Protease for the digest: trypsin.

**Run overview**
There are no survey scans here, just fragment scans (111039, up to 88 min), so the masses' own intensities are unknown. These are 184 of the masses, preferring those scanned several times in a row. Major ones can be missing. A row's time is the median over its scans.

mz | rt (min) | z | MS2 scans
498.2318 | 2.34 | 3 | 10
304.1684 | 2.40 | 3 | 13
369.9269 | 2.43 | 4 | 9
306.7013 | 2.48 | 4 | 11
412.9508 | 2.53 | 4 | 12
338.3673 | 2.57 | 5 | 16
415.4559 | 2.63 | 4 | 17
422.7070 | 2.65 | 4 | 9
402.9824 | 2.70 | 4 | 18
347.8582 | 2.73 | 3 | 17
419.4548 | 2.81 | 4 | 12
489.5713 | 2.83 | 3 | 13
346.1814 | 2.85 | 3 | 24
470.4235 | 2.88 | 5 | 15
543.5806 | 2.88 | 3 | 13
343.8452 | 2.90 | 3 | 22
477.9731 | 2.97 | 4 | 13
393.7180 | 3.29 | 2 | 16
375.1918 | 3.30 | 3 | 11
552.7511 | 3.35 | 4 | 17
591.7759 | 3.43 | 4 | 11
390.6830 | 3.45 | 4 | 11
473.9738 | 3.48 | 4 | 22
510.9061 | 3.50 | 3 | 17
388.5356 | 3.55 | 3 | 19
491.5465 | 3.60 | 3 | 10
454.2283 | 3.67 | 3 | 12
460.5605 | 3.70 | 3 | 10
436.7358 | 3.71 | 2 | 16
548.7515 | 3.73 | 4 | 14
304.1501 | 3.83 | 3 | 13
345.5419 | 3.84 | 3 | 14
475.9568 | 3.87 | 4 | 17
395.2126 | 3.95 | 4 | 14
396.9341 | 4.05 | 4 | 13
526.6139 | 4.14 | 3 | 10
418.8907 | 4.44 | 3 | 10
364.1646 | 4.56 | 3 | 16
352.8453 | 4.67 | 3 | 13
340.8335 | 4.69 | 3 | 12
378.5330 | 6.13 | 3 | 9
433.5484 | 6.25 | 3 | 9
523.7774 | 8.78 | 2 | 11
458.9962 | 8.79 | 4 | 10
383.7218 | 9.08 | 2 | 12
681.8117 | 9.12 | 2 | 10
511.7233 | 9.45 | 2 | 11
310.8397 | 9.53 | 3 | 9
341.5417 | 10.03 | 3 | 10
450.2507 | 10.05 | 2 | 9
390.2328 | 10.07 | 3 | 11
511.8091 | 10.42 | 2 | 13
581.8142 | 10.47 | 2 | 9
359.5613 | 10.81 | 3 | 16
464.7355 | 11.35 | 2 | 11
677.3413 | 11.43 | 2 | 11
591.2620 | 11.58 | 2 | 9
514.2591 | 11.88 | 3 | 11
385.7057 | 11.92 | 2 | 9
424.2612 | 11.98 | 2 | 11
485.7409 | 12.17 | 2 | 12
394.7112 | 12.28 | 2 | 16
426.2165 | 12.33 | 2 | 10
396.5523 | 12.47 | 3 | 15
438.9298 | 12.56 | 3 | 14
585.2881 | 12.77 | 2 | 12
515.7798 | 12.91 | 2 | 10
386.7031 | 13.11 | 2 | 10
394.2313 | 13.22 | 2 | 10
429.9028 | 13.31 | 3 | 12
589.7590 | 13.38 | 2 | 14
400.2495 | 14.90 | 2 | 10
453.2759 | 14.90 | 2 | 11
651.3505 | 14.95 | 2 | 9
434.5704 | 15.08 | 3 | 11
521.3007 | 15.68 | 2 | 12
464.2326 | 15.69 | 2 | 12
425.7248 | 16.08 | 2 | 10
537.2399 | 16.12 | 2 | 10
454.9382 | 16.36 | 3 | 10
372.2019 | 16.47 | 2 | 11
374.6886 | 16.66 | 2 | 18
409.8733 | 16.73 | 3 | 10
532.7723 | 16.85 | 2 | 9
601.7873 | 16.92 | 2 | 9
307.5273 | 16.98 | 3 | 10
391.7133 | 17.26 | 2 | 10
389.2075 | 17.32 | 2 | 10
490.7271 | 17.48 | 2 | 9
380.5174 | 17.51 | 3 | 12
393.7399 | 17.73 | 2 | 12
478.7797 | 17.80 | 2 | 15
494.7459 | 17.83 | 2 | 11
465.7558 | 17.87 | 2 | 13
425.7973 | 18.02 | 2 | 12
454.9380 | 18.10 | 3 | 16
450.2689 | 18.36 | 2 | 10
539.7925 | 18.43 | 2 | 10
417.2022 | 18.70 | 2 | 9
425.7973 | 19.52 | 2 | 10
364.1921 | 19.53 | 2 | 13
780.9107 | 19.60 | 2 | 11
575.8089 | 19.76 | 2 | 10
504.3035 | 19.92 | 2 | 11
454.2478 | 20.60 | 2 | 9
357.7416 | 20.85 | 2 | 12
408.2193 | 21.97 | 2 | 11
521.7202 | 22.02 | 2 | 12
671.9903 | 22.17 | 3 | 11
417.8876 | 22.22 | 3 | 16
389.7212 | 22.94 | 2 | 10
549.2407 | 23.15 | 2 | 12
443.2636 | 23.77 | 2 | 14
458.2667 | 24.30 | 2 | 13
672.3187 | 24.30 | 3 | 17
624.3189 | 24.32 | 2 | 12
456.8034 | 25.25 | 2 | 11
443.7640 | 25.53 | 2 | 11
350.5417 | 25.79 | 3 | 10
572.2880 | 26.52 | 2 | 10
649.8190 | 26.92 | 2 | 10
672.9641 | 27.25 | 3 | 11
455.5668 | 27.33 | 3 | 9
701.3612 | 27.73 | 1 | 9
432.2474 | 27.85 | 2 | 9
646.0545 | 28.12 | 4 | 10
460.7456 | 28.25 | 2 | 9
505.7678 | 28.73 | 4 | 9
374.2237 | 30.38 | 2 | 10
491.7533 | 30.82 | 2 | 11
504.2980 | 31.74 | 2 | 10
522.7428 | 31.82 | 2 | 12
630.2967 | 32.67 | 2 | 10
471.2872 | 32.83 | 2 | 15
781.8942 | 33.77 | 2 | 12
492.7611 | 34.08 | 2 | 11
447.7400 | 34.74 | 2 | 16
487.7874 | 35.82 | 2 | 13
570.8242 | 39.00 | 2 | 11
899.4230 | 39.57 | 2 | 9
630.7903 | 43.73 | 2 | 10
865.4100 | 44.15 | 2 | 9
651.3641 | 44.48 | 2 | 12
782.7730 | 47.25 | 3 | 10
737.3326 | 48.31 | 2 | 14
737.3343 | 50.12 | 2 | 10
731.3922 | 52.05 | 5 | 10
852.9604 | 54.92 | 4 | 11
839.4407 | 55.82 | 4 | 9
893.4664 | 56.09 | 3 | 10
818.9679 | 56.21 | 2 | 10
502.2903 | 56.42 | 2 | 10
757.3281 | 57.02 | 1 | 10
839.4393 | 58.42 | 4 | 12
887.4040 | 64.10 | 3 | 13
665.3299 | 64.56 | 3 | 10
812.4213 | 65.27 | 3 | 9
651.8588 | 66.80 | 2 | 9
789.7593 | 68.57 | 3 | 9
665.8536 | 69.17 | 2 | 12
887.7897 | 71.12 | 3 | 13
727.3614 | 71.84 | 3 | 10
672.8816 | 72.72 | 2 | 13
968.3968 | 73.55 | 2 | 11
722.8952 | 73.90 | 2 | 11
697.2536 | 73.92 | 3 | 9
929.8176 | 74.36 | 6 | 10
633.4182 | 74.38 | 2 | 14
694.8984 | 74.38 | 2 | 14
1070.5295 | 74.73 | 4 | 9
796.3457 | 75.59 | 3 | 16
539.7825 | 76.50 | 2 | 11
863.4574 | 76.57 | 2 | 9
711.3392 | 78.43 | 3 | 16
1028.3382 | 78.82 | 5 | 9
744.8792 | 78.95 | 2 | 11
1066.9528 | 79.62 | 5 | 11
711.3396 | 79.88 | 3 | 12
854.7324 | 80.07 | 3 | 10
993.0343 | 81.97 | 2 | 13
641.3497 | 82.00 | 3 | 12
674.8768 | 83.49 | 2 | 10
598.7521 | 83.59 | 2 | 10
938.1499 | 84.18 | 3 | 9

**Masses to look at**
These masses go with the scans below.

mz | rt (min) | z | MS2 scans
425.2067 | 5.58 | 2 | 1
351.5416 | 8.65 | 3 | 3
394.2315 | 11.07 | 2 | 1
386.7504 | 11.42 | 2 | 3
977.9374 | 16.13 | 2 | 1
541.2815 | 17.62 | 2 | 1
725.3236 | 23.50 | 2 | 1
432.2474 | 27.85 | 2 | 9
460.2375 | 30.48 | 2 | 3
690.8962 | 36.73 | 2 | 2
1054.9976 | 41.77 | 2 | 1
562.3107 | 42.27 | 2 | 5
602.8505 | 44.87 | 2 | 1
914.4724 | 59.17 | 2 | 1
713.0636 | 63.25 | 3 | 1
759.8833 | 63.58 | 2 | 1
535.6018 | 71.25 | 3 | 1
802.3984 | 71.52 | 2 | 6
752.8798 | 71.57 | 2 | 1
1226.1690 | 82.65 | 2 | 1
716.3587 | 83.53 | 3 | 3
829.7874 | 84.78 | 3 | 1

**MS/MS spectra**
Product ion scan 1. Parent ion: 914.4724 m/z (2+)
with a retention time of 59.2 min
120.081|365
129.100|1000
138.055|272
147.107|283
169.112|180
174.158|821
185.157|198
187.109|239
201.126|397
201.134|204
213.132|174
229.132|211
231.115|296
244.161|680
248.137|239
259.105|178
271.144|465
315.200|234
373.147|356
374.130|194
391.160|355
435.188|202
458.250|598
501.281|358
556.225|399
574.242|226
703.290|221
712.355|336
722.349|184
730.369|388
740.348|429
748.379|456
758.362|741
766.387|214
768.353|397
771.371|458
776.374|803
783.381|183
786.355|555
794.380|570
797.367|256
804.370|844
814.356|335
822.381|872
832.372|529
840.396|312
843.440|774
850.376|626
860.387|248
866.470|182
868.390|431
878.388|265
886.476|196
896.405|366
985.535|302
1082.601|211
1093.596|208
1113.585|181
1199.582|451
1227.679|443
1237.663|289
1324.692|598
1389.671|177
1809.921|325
Assigned peaks: 244.161 y2 +PK; 315.200 y3 +A; 866.470 y7; 1093.596 y9 +NL; 1237.663 y11 +SG; 1324.692 y12 +S; 391.160 b3 +QFD; 129.100 y1-H2O; 259.105 b2-NH3; 373.147 b3-H2O; 374.130 b3-NH3; 574.242 b5-NH3; 248.137 a2; 120.081 immonium F
Potential peptides:
- QFDISSGNLQFYLAPK | 0.90

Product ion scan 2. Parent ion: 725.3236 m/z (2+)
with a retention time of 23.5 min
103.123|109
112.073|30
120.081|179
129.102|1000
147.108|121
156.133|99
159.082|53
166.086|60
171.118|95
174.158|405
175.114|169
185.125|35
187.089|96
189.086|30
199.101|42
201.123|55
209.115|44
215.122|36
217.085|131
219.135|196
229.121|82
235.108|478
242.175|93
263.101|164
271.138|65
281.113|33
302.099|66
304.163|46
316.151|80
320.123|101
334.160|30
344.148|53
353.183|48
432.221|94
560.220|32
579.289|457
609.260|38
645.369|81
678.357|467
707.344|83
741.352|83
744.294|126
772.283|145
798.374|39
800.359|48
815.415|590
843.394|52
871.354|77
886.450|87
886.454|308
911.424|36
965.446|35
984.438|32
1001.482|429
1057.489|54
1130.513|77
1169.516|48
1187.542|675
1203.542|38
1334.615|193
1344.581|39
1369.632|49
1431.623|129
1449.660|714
Assigned peaks: 304.163 y2 +ER; 432.221 y3 +Q; 579.289 y4 +F; 678.357 y5 +V; 815.415 y6 +H; 886.454 y7 +A; 1001.482 y8 +D; 1130.513 y9 +E; 1187.542 y10 +G; 1334.615 y11 +F; 263.101 b2 +DF; 320.123 b3 +G; 772.283 b7; 871.354 b8 +V; 235.108 a2; 744.294 a7; 302.099 internal GED; 120.081 immonium F
Potential peptides:
- DFGEDAHVFQER | 0.99

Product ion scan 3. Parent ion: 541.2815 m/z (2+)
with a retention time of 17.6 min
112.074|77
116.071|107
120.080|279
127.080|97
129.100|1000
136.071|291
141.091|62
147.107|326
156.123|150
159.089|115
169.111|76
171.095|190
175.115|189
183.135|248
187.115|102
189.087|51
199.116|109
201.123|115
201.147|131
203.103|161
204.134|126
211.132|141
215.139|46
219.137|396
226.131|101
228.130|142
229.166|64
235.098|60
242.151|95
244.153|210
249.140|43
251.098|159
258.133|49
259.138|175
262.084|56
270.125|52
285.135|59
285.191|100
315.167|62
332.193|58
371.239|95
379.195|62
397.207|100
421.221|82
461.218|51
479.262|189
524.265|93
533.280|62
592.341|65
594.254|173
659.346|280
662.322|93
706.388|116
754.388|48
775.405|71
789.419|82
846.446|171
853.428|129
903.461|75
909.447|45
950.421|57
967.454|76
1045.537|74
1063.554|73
Assigned peaks: 204.134 y2 +GK; 332.193 y3 +Q; 479.262 y4 +F; 592.341 y5 +I; 706.388 y6 +N; 853.428 y7 +M[+15.9949]; 967.454 y8 +N; 228.130 b2 +IN; 315.167 y3-NH3; 789.419 y7-CH4SO; 903.461 y8-CH4SO; 120.080 immonium F
Potential peptides:
- INM[+15.9949]NIFQGK at M+1 | 0.90

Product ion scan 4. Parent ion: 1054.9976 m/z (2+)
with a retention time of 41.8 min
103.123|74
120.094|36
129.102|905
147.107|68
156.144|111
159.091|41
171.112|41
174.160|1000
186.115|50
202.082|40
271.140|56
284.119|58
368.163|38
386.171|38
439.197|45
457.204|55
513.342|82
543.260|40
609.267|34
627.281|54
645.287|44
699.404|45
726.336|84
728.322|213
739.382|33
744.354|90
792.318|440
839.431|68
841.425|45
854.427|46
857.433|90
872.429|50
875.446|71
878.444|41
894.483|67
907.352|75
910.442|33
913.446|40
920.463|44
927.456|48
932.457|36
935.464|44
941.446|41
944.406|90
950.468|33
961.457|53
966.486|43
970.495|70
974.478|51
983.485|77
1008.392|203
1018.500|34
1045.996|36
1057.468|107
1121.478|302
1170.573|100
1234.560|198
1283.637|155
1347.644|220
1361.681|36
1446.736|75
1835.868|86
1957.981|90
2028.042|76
Assigned peaks: 792.318 y6; 907.352 y7 +D; 1008.392 y8 +T; 1121.478 y9 +I; 1234.560 y10 +I; 1347.644 y11 +L; 202.082 b2 +SN; 875.446 b9; 728.322 y6-CH4SO; 609.267 y10-NH3 2+; 1283.637 y11-CH4SO; 386.171 b4-H2O; 457.204 b5-H2O; 645.287 b7-H2O; 744.354 b8-H2O; 857.433 b9-H2O; 1045.996 precursor-H2O 2+
Potential peptides:
- SNTTASTVLIITDPM[+15.9949]ERDE | 0.90

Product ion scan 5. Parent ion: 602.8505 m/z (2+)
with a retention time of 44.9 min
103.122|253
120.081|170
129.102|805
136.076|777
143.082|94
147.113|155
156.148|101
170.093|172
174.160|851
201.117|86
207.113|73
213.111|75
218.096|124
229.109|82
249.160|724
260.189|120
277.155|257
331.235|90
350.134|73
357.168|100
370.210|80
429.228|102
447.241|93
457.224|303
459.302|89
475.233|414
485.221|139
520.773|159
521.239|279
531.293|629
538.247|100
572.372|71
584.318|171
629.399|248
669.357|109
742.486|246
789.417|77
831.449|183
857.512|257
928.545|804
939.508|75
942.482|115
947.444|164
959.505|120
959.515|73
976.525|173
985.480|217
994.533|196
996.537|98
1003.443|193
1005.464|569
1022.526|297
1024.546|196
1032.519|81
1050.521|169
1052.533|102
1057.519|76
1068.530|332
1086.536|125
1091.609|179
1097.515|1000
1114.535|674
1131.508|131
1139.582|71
Assigned peaks: 147.113 y1 +K; 331.235 y3 +AI; 572.372 y5 +LQ; 629.399 y6 +G; 742.486 y7 +L; 857.512 y8 +D; 928.545 y9 +A; 1091.609 y10 +Y; 277.155 b2 +LY; 129.102 y1-H2O; 249.160 a2; 350.134 internal YAD; 370.210 internal GLQA; 136.076 immonium Y
Potential peptides:
- LYADLGLQAIK | 0.99

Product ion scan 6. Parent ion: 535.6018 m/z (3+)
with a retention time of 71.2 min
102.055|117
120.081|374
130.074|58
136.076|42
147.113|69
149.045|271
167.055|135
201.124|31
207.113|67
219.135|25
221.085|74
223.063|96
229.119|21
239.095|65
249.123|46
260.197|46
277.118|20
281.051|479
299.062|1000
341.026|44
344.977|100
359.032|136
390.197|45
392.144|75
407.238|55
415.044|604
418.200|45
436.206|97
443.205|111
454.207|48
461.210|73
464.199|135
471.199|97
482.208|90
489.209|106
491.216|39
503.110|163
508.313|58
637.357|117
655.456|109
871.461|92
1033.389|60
Assigned peaks: 147.113 y1 +K; 260.197 y2 +I; 508.313 y4 +TF; 637.357 y5 +E; 871.461 y7 +SF; 491.216 b4; 102.055 immonium E; 120.081 immonium F
Potential peptides:
- VFEDLESFETFIK at M+1 | 0.85
- other | 0.15

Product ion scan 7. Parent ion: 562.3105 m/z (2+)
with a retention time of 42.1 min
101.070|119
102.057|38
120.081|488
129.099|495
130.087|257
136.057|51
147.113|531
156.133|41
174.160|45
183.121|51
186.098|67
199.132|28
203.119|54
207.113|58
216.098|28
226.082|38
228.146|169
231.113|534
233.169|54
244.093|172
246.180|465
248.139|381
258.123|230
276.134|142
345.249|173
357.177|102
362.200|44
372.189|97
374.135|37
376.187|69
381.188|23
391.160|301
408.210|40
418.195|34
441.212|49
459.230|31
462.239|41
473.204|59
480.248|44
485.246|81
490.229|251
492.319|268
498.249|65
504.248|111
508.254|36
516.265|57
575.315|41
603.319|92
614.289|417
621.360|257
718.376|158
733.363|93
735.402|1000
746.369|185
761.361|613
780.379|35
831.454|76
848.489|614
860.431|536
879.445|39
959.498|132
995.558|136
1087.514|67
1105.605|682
Assigned peaks: 147.113 y1 +K; 246.180 y2 +V; 345.249 y3 +V; 492.319 y4 +F; 621.360 y5 +E; 735.402 y6 +N; 848.489 y7 +I; 995.558 y8 +F; 276.134 b2 +QF; 130.087 y1-NH3; 718.376 y6-NH3; 831.454 y7-NH3; 258.123 b2-H2O; 372.189 b3-NH3; 485.246 b4-H2O; 614.289 b5-H2O; 761.361 b6-H2O; 860.431 b7-H2O; 959.498 b8-H2O; 101.070 a1; 248.139 a2; 216.098 internal NE-CO; 226.082 internal NE-H2O; 244.093 internal NE; 357.177 internal INE; 376.187 internal EFV; 391.160 internal NEF; 490.229 internal NEFV; 504.248 internal FINE; 120.081 immonium F
Potential peptides:
- QFINEFVVK | 0.99

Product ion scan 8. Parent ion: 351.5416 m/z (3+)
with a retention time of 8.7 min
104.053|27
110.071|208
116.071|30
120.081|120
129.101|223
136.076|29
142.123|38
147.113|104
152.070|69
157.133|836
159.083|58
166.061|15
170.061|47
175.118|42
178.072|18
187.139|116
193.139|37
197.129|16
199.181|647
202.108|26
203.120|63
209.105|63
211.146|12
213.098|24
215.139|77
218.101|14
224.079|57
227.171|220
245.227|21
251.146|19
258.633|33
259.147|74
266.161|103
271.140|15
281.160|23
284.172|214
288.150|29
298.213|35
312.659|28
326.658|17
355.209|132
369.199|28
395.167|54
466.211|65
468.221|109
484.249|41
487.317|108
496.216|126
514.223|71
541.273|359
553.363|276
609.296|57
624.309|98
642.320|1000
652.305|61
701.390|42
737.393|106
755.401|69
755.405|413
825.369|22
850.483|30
Assigned peaks: 147.113 y1 +K; 284.172 y2 +H; 355.209 y3 +A; 484.249 y4 +E; 541.273 y5 +G; 271.140 y5 2+; 642.320 y6 +T; 755.405 y7 +L; 298.213 b3 +ALI; 129.101 y1-H2O; 266.161 y2-H2O; 624.309 y6-H2O; 312.659 y6-H2O 2+; 737.393 y7-H2O; 369.199 y7-H2O 2+; 850.483 y8-H2O; 157.133 a2; 197.129 internal LT-H2O; 209.105 internal AH; 215.139 internal LT; 395.167 internal GEAH; 110.071 immonium H
Potential peptides:
- ALILTGEAHK | 0.99

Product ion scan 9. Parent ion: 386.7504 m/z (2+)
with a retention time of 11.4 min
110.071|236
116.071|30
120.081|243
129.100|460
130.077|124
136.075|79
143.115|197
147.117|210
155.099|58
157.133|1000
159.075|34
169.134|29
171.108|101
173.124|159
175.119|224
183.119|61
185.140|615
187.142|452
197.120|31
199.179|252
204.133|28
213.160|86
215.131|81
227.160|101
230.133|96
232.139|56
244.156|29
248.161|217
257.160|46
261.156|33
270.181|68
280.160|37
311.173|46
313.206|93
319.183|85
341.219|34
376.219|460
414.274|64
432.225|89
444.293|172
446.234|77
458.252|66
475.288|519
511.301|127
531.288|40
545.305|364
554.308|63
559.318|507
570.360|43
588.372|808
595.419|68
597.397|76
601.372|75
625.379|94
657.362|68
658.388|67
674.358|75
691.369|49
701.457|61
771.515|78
Assigned peaks: 248.161 y2 +TK; 376.219 y4 +GA; 475.288 y5 +V; 588.372 y6 +L; 701.457 y7 +L; 570.360 y6-H2O; 157.133 a2; 270.181 internal LVG; 341.219 internal LVGA
Potential peptides:
- ALLVGATK | 0.99

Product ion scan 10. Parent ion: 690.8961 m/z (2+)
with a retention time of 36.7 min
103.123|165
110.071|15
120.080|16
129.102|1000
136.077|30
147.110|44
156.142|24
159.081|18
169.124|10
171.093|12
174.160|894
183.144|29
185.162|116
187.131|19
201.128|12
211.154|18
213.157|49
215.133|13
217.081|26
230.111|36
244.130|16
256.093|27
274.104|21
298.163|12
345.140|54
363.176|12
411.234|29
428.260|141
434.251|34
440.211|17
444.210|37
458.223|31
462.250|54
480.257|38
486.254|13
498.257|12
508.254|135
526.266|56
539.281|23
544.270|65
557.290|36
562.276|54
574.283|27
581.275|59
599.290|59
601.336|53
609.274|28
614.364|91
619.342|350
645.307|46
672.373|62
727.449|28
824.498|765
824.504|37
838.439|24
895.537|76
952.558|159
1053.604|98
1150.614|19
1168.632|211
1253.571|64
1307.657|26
Assigned peaks: 428.260 y4; 614.364 y6 +SV; 727.449 y7 +I; 824.498 y8 +P; 895.537 y9 +A; 952.558 y10 +G; 1053.604 y11 +T; 1168.632 y12 +D; 213.157 b2 +VL; 486.254 b5 +DTG; 557.290 b6 +A; 411.234 y4-NH3; 1150.614 y12-H2O; 539.281 b6-H2O; 185.162 a2; 256.093 internal DTG-H2O; 274.104 internal DTG; 345.140 internal DTGA
Potential peptides:
- VLDTGAPISVPVGR | 0.99

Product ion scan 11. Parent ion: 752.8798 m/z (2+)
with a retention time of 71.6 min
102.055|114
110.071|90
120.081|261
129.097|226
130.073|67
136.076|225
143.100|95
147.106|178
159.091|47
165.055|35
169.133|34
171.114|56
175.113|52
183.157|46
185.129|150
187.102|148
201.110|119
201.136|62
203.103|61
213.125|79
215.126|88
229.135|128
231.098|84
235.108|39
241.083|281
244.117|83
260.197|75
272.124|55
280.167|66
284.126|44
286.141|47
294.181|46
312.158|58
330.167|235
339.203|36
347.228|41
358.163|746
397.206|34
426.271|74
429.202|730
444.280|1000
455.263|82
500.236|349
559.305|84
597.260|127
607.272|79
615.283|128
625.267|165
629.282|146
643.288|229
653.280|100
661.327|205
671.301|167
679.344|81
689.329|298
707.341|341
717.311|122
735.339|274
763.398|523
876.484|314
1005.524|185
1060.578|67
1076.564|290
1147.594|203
Assigned peaks: 260.197 y2 +LK; 347.228 y3 +S; 444.280 y4 +P; 559.305 y5 +D; 763.398 y7 +GF; 876.484 y8 +L; 1005.524 y9 +E; 1076.564 y10 +A; 1147.594 y11 +A; 358.163 b3 +[+42.0106]-TDV; 429.202 b4 +A; 500.236 b5 +A; 629.282 b6 +E; 426.271 y4-H2O; 241.083 b2-H2O; 231.098 a2; 330.167 a3; 171.114 internal VA; 272.124 internal AAE; 286.141 internal DVA; 102.055 immonium E; 120.081 immonium F
Potential peptides:
- [+42.0106]-TDVAAELGFDPSLK | 0.99

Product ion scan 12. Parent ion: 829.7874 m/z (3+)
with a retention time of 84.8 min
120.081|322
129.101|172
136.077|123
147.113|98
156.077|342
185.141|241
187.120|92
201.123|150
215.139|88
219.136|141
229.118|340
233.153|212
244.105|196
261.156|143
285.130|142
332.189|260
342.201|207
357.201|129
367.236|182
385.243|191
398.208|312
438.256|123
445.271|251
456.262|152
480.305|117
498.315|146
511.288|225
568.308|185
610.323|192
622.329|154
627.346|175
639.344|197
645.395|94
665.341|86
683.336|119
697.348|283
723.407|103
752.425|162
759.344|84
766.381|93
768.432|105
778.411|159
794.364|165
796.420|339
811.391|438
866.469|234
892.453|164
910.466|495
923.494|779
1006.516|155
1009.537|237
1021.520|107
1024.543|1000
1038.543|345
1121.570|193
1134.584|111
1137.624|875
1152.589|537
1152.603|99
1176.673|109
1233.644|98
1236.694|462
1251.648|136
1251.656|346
Assigned peaks: 156.077 y1 +H; 398.208 y3 +LE; 511.288 y4 +I; 639.344 y5 +Q; 752.425 y6 +L; 866.469 y7 +N; 923.494 y8 +G; 1024.543 y9 +T; 1137.624 y10 +I; 1236.694 y11 +V; 229.118 b2 +ID; 342.201 b3 +I; 610.323 b6 +PNG; 697.348 b7 +S; 796.420 b8 +V; 1038.543 b10 +LE; 1152.589 b11 +N; 1251.656 b12 +V; 778.411 b8-H2O; 1021.520 b10-NH3; 1134.584 b11-H2O; 1233.644 b12-H2O; 201.123 a2; 215.139 internal IT; 568.308 internal PNGSVL
Potential peptides:
- IDIPNGSVLENVVITGNLQILEH | 0.99

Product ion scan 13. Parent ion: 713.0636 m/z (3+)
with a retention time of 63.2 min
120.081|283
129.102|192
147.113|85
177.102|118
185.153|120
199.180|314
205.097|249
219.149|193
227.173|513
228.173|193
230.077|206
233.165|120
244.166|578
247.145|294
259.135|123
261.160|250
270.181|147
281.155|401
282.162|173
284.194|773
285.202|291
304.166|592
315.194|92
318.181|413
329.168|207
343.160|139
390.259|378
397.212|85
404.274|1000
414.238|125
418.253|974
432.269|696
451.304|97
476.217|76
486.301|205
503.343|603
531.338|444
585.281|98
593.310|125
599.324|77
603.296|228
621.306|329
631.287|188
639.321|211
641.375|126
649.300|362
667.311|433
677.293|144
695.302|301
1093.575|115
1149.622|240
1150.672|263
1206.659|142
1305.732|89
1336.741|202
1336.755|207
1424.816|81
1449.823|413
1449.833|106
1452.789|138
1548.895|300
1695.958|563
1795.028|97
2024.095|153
Assigned peaks: 147.113 y1 +K; 244.166 y2 +P; 1150.672 y10; 1336.741 y12 +GE; 1449.823 y13 +I; 1548.895 y14 +V; 1695.958 y15 +F; 1795.028 y16 +V; 2024.095 y18 +N[+0.9840]N; 343.160 b3 +LN[+0.9840]N; 129.102 y1-H2O; 270.181 y5-H2O 2+; 120.081 immonium F
Potential peptides:
- LN[+0.9840]NVFVIGEPGRPWISLPK | 0.80
- LNN[+0.9840]VFVIGEPGRPWISLPK | 0.15
The doubt is over which residue is modified.

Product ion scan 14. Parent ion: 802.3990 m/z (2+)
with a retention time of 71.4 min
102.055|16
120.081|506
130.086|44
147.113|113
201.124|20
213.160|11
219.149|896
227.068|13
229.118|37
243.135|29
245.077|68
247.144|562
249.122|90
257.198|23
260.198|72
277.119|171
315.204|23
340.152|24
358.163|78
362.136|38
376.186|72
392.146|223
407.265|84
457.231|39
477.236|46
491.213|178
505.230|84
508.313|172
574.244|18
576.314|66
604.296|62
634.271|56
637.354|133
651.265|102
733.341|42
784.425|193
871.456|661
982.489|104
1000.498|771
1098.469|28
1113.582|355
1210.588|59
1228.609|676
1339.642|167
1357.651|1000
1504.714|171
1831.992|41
Assigned peaks: 147.113 y1 +K; 260.198 y2 +I; 407.265 y3 +F; 508.313 y4 +T; 637.354 y5 +E; 784.425 y6 +F; 871.456 y7 +S; 1000.498 y8 +E; 1113.582 y9 +L; 1228.609 y10 +D; 1357.651 y11 +E; 1504.714 y12 +F; 247.144 b2 +VF; 376.186 b3 +E; 491.213 b4 +D; 604.296 b5 +L; 733.341 b6 +E; 130.086 y1-NH3; 982.489 y8-H2O; 1210.588 y10-H2O; 1339.642 y11-H2O; 219.149 a2; 201.124 internal DL-CO; 227.068 internal ED-H2O; 229.118 internal DL; 243.135 internal LE; 245.077 internal ED; 249.122 internal TF; 277.119 internal FE; 340.152 internal EDL-H2O; 358.163 internal EDL; 392.146 internal FED; 477.236 internal LESF; 505.230 internal FEDL; 102.055 immonium E; 120.081 immonium F
Potential peptides:
- VFEDLESFETFIK | 0.99

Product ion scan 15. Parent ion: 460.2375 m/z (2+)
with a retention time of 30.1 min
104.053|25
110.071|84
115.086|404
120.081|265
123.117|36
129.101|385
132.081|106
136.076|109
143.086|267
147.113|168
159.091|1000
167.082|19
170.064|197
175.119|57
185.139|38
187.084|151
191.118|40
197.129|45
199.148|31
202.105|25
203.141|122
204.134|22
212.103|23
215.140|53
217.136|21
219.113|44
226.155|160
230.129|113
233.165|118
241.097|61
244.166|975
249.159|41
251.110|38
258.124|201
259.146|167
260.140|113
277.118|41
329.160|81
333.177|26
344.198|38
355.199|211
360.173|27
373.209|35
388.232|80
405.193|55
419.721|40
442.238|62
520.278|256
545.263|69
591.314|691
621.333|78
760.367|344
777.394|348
Assigned peaks: 147.113 y1 +K; 244.166 y2 +P; 373.209 y3 +E; 520.278 y4 +F; 591.314 y5 +A; 777.394 y6 +W; 329.160 b3 +AAW; 129.101 y1-H2O; 226.155 y2-H2O; 355.199 y3-H2O; 760.367 y6-NH3; 115.086 a2; 191.118 internal AF-CO; 219.113 internal AF; 230.129 internal AW-CO; 258.124 internal AW; 277.118 internal FE; 405.193 internal WAF; 120.081 immonium F; 159.091 immonium W
Potential peptides:
- AAWAFEPK | 0.99

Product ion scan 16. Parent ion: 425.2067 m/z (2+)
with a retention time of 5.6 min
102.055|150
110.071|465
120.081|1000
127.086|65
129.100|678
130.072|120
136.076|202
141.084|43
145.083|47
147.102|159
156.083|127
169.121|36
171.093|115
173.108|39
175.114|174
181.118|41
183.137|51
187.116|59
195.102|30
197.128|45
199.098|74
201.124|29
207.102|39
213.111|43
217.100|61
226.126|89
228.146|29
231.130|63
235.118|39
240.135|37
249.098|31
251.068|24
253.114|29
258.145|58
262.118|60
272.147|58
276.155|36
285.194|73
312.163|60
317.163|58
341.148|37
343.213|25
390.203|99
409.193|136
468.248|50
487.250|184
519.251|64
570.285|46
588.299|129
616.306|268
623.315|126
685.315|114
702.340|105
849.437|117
Assigned peaks: 276.155 y2 +EK; 487.250 y4 +PN; 588.299 y5 +T; 702.340 y6 +N; 262.118 b2 +FN; 258.145 y2-H2O; 570.285 y5-H2O; 685.315 y6-NH3; 102.055 immonium E; 120.081 immonium F
Potential peptides:
- FNTPNEK | 0.95

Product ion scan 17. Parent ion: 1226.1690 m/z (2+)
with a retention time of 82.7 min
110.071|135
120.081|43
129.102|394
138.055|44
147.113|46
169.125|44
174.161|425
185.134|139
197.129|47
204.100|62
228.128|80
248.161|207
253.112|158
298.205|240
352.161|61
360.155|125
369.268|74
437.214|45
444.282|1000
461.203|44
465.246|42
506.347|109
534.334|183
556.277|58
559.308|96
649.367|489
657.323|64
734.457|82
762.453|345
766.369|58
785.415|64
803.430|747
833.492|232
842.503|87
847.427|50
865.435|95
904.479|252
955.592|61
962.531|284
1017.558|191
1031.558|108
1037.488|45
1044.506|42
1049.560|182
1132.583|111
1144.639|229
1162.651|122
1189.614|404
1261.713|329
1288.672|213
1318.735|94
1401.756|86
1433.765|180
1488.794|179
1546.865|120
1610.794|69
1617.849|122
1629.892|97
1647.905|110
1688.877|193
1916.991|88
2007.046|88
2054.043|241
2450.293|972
Assigned peaks: 147.113 y1 +K; 248.161 y2 +T; 444.282 y4 +PV; 559.308 y5 +D; 803.430 y7 +PF; 904.479 y8 +T; 1017.558 y9 +I; 1132.583 y10 +D; 1189.614 y11 +G; 1288.672 y12 +V; 1401.756 y13 +L; 1488.794 y14 +S; 1617.849 y15 +E; 1688.877 y16 +A; 1916.991 y18 +DI; 2054.043 y19 +H; 534.334 b5; 649.367 b6 +D; 762.453 b7 +I; 833.492 b8 +A; 962.531 b9 +E; 1049.560 b10 +S; 1162.651 b11 +L; 1261.713 b12 +V; 1318.735 b13 +G; 1433.765 b14 +D; 1546.865 b15 +I; 1647.905 b16 +T; 2007.046 b19 +PFD; 129.102 y1-H2O; 785.415 y7-H2O; 1031.558 b10-H2O; 1144.639 b11-H2O; 1629.892 b16-H2O; 506.347 a5; 734.457 a7; 197.129 internal PV; 352.161 internal VHD; 360.155 internal PFD; 437.214 internal HDIA; 461.203 internal TPFD; 465.246 internal LVHD; 556.277 internal PFDPV; 657.323 internal PFDPVT; 110.071 immonium H; 120.081 immonium F
Potential peptides:
- IALVHDIAESLVGDITPFDPVTK at M+1 | 0.99

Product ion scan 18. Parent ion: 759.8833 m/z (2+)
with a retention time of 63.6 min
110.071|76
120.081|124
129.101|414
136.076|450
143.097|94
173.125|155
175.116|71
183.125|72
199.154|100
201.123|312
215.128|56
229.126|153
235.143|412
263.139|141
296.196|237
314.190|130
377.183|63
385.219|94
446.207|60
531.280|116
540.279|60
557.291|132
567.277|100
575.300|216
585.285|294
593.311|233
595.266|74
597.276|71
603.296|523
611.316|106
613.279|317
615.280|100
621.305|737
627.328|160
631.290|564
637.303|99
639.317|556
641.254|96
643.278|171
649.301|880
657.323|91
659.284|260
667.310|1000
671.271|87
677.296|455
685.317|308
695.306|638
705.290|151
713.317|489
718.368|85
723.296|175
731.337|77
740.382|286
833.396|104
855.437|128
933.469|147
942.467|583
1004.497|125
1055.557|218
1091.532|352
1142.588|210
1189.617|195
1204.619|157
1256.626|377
Assigned peaks: 175.116 y1 +R; 627.328 y5; 855.437 y7 +DL; 942.467 y8 +S; 1055.557 y9 +L; 1142.588 y10 +S; 1256.626 y11 +N; 263.139 b2 +YV; 377.183 b3 +N; 446.207 b4-H2O; 235.143 a2; 120.081 immonium F; 136.076 immonium Y
Potential peptides:
- YVNSLSDLGTFFR | 0.99

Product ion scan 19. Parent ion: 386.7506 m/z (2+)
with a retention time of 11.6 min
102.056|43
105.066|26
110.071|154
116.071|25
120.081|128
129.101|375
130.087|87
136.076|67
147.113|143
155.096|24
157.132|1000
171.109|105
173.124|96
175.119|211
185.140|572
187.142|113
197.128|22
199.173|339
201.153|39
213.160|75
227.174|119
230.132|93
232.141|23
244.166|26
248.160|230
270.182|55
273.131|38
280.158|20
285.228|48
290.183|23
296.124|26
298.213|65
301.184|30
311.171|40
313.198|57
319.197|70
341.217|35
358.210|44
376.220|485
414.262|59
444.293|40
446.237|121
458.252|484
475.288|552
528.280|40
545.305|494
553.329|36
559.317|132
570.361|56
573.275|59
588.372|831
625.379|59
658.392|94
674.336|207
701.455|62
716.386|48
Same precursor as scan 9 and at about the same time. Shared peaks include that scan's y2, y4, y5, y6 and y7.
Assigned peaks: 147.113 y1 +K; 248.160 y2 +T; 319.197 y3 +A; 376.220 y4 +G; 475.288 y5 +V; 588.372 y6 +L; 701.455 y7 +L; 298.213 b3 +ALL; 129.101 y1-H2O; 130.087 y1-NH3; 301.184 y3-H2O; 358.210 y4-H2O; 570.361 y6-H2O; 157.132 a2; 213.160 internal LV; 227.174 internal LL; 270.182 internal LVG; 341.217 internal LVGA
Potential peptides:
- ALLVGATK | 0.99

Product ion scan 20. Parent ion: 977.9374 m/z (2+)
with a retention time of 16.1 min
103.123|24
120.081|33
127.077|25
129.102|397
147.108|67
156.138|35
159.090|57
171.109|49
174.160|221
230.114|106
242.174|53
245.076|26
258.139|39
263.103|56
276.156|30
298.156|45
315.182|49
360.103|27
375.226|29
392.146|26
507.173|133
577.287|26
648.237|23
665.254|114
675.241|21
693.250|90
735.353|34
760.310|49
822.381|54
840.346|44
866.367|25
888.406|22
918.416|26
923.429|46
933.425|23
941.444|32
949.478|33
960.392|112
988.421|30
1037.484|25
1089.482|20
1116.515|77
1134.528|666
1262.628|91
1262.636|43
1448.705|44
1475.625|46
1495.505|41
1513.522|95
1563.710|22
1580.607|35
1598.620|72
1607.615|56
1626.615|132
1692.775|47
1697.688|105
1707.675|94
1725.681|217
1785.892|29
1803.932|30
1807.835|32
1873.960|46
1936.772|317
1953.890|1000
Assigned peaks: 276.156 y2 +EK; 375.226 y3 +V; 577.287 y5 +SD; 735.353 y7 +GT; 822.381 y8 +S; 923.429 y9 +T; 1037.484 y10 +N; 1134.528 y11 +P; 1262.628 y12 +K; 1448.705 y13 +W; 1563.710 y14 +D; 1692.775 y15 +E; 263.103 b2 +FD; 392.146 b3 +E; 507.173 b4 +D; 693.250 b5 +W; 129.102 y1-H2O; 1116.515 y11-H2O; 675.241 b5-H2O; 665.254 a5; 360.103 internal DED; 120.081 immonium F; 159.090 immonium W
Potential peptides:
- FDEDWKPNTSGTSDVEK | 0.99

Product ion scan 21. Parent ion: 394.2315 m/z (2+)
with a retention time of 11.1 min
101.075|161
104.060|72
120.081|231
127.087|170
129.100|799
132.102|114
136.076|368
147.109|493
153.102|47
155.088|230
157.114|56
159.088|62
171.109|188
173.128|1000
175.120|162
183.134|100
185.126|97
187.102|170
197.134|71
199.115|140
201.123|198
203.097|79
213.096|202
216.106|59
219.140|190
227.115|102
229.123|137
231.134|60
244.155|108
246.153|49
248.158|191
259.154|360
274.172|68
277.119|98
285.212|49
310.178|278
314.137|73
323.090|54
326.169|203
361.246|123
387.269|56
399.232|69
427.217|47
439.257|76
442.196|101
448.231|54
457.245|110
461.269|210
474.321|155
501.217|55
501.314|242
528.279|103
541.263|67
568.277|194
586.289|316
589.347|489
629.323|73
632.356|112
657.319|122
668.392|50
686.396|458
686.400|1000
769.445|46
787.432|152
Assigned peaks: 147.109 y1 +K; 248.158 y2 +T; 361.246 y3 +L; 474.321 y4 +I; 589.347 y5 +D; 686.400 y6 +P; 314.137 b3 +TPD; 427.217 b4 +I; 129.100 y1-H2O; 231.134 y2-NH3; 668.392 y6-H2O; 171.109 a2
Potential peptides:
- TPDILTK | 0.98

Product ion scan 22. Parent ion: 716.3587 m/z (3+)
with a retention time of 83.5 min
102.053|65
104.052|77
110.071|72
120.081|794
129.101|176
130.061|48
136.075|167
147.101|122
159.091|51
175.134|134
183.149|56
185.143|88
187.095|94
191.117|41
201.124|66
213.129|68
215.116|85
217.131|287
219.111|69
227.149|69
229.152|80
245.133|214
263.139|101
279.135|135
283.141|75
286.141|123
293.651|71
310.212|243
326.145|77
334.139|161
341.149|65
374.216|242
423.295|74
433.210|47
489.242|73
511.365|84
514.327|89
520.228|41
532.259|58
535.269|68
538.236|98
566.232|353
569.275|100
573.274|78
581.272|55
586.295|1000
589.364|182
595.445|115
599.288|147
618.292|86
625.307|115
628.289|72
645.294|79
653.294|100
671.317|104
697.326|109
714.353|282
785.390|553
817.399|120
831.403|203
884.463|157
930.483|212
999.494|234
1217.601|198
Assigned peaks: 374.216 y3 +QAR; 489.242 y4 +D; 586.295 y5 +P; 293.651 y5 2+; 714.353 y6 +Q; 785.390 y7 +A; 884.463 y8 +V; 999.494 y9 +D; 1217.601 y11 +FA; 245.133 b2 +ML; 831.403 b8; 930.483 b9 +V; 569.275 y5-NH3; 697.326 y6-NH3; 191.117 internal FA-CO; 219.111 internal FA; 286.141 internal VDA; 334.139 internal FAD; 341.149 internal QPD; 433.210 internal DAVF; 104.052 immonium M; 120.081 immonium F
Potential peptides:
- MLIGMVDAVFADVAQPDQAR | 0.99

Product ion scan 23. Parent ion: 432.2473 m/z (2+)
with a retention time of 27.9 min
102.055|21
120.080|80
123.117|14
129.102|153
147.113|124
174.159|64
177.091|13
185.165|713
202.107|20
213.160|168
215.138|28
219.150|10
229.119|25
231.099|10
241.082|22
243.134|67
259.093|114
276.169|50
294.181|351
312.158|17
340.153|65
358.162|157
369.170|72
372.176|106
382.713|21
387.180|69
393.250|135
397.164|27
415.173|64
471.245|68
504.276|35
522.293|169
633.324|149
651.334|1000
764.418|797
Assigned peaks: 147.113 y1 +K; 294.181 y2 +F; 393.250 y3 +V; 522.293 y4 +E; 651.334 y5 +E; 764.418 y6 +L; 382.713 y6 2+; 213.160 b2 +VL; 471.245 b4 +EE; 129.102 y1-H2O; 276.169 y2-H2O; 633.324 y5-H2O; 185.165 a2; 215.138 internal LE-CO; 229.119 internal EV; 231.099 internal EE-CO; 241.082 internal EE-H2O; 243.134 internal LE; 259.093 internal EE; 340.153 internal EEV-H2O; 358.162 internal EEV; 372.176 internal LEE; 102.055 immonium E; 120.080 immonium F
Potential peptides:
- VLEEVFK | 0.99

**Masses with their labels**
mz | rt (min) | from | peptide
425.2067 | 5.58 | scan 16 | FNTPNEK
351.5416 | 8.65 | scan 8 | ALILTGEAHK
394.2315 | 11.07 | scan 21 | TPDILTK
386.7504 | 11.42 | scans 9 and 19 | ALLVGATK
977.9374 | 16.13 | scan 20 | FDEDWKPNTSGTSDVEK
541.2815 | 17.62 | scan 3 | INM[+15.9949]NIFQGK at M+1
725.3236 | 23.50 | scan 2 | DFGEDAHVFQER
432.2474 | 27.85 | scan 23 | VLEEVFK
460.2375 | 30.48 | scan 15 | AAWAFEPK
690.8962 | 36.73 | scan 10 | VLDTGAPISVPVGR
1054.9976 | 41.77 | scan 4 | SNTTASTVLIITDPM[+15.9949]ERDE
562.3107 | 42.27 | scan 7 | QFINEFVVK
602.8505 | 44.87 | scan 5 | LYADLGLQAIK
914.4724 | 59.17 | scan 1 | QFDISSGNLQFYLAPK
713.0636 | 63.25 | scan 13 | LN[+0.9840]NVFVIGEPGRPWISLPK (site uncertain)
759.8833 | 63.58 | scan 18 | YVNSLSDLGTFFR
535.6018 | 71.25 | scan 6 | VFEDLESFETFIK at M+1
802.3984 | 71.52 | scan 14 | VFEDLESFETFIK
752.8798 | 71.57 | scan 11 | [+42.0106]-TDVAAELGFDPSLK
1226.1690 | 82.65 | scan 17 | IALVHDIAESLVGDITPFDPVTK at M+1
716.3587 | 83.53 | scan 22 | MLIGMVDAVFADVAQPDQAR
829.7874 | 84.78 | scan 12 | IDIPNGSVLENVVITGNLQILEH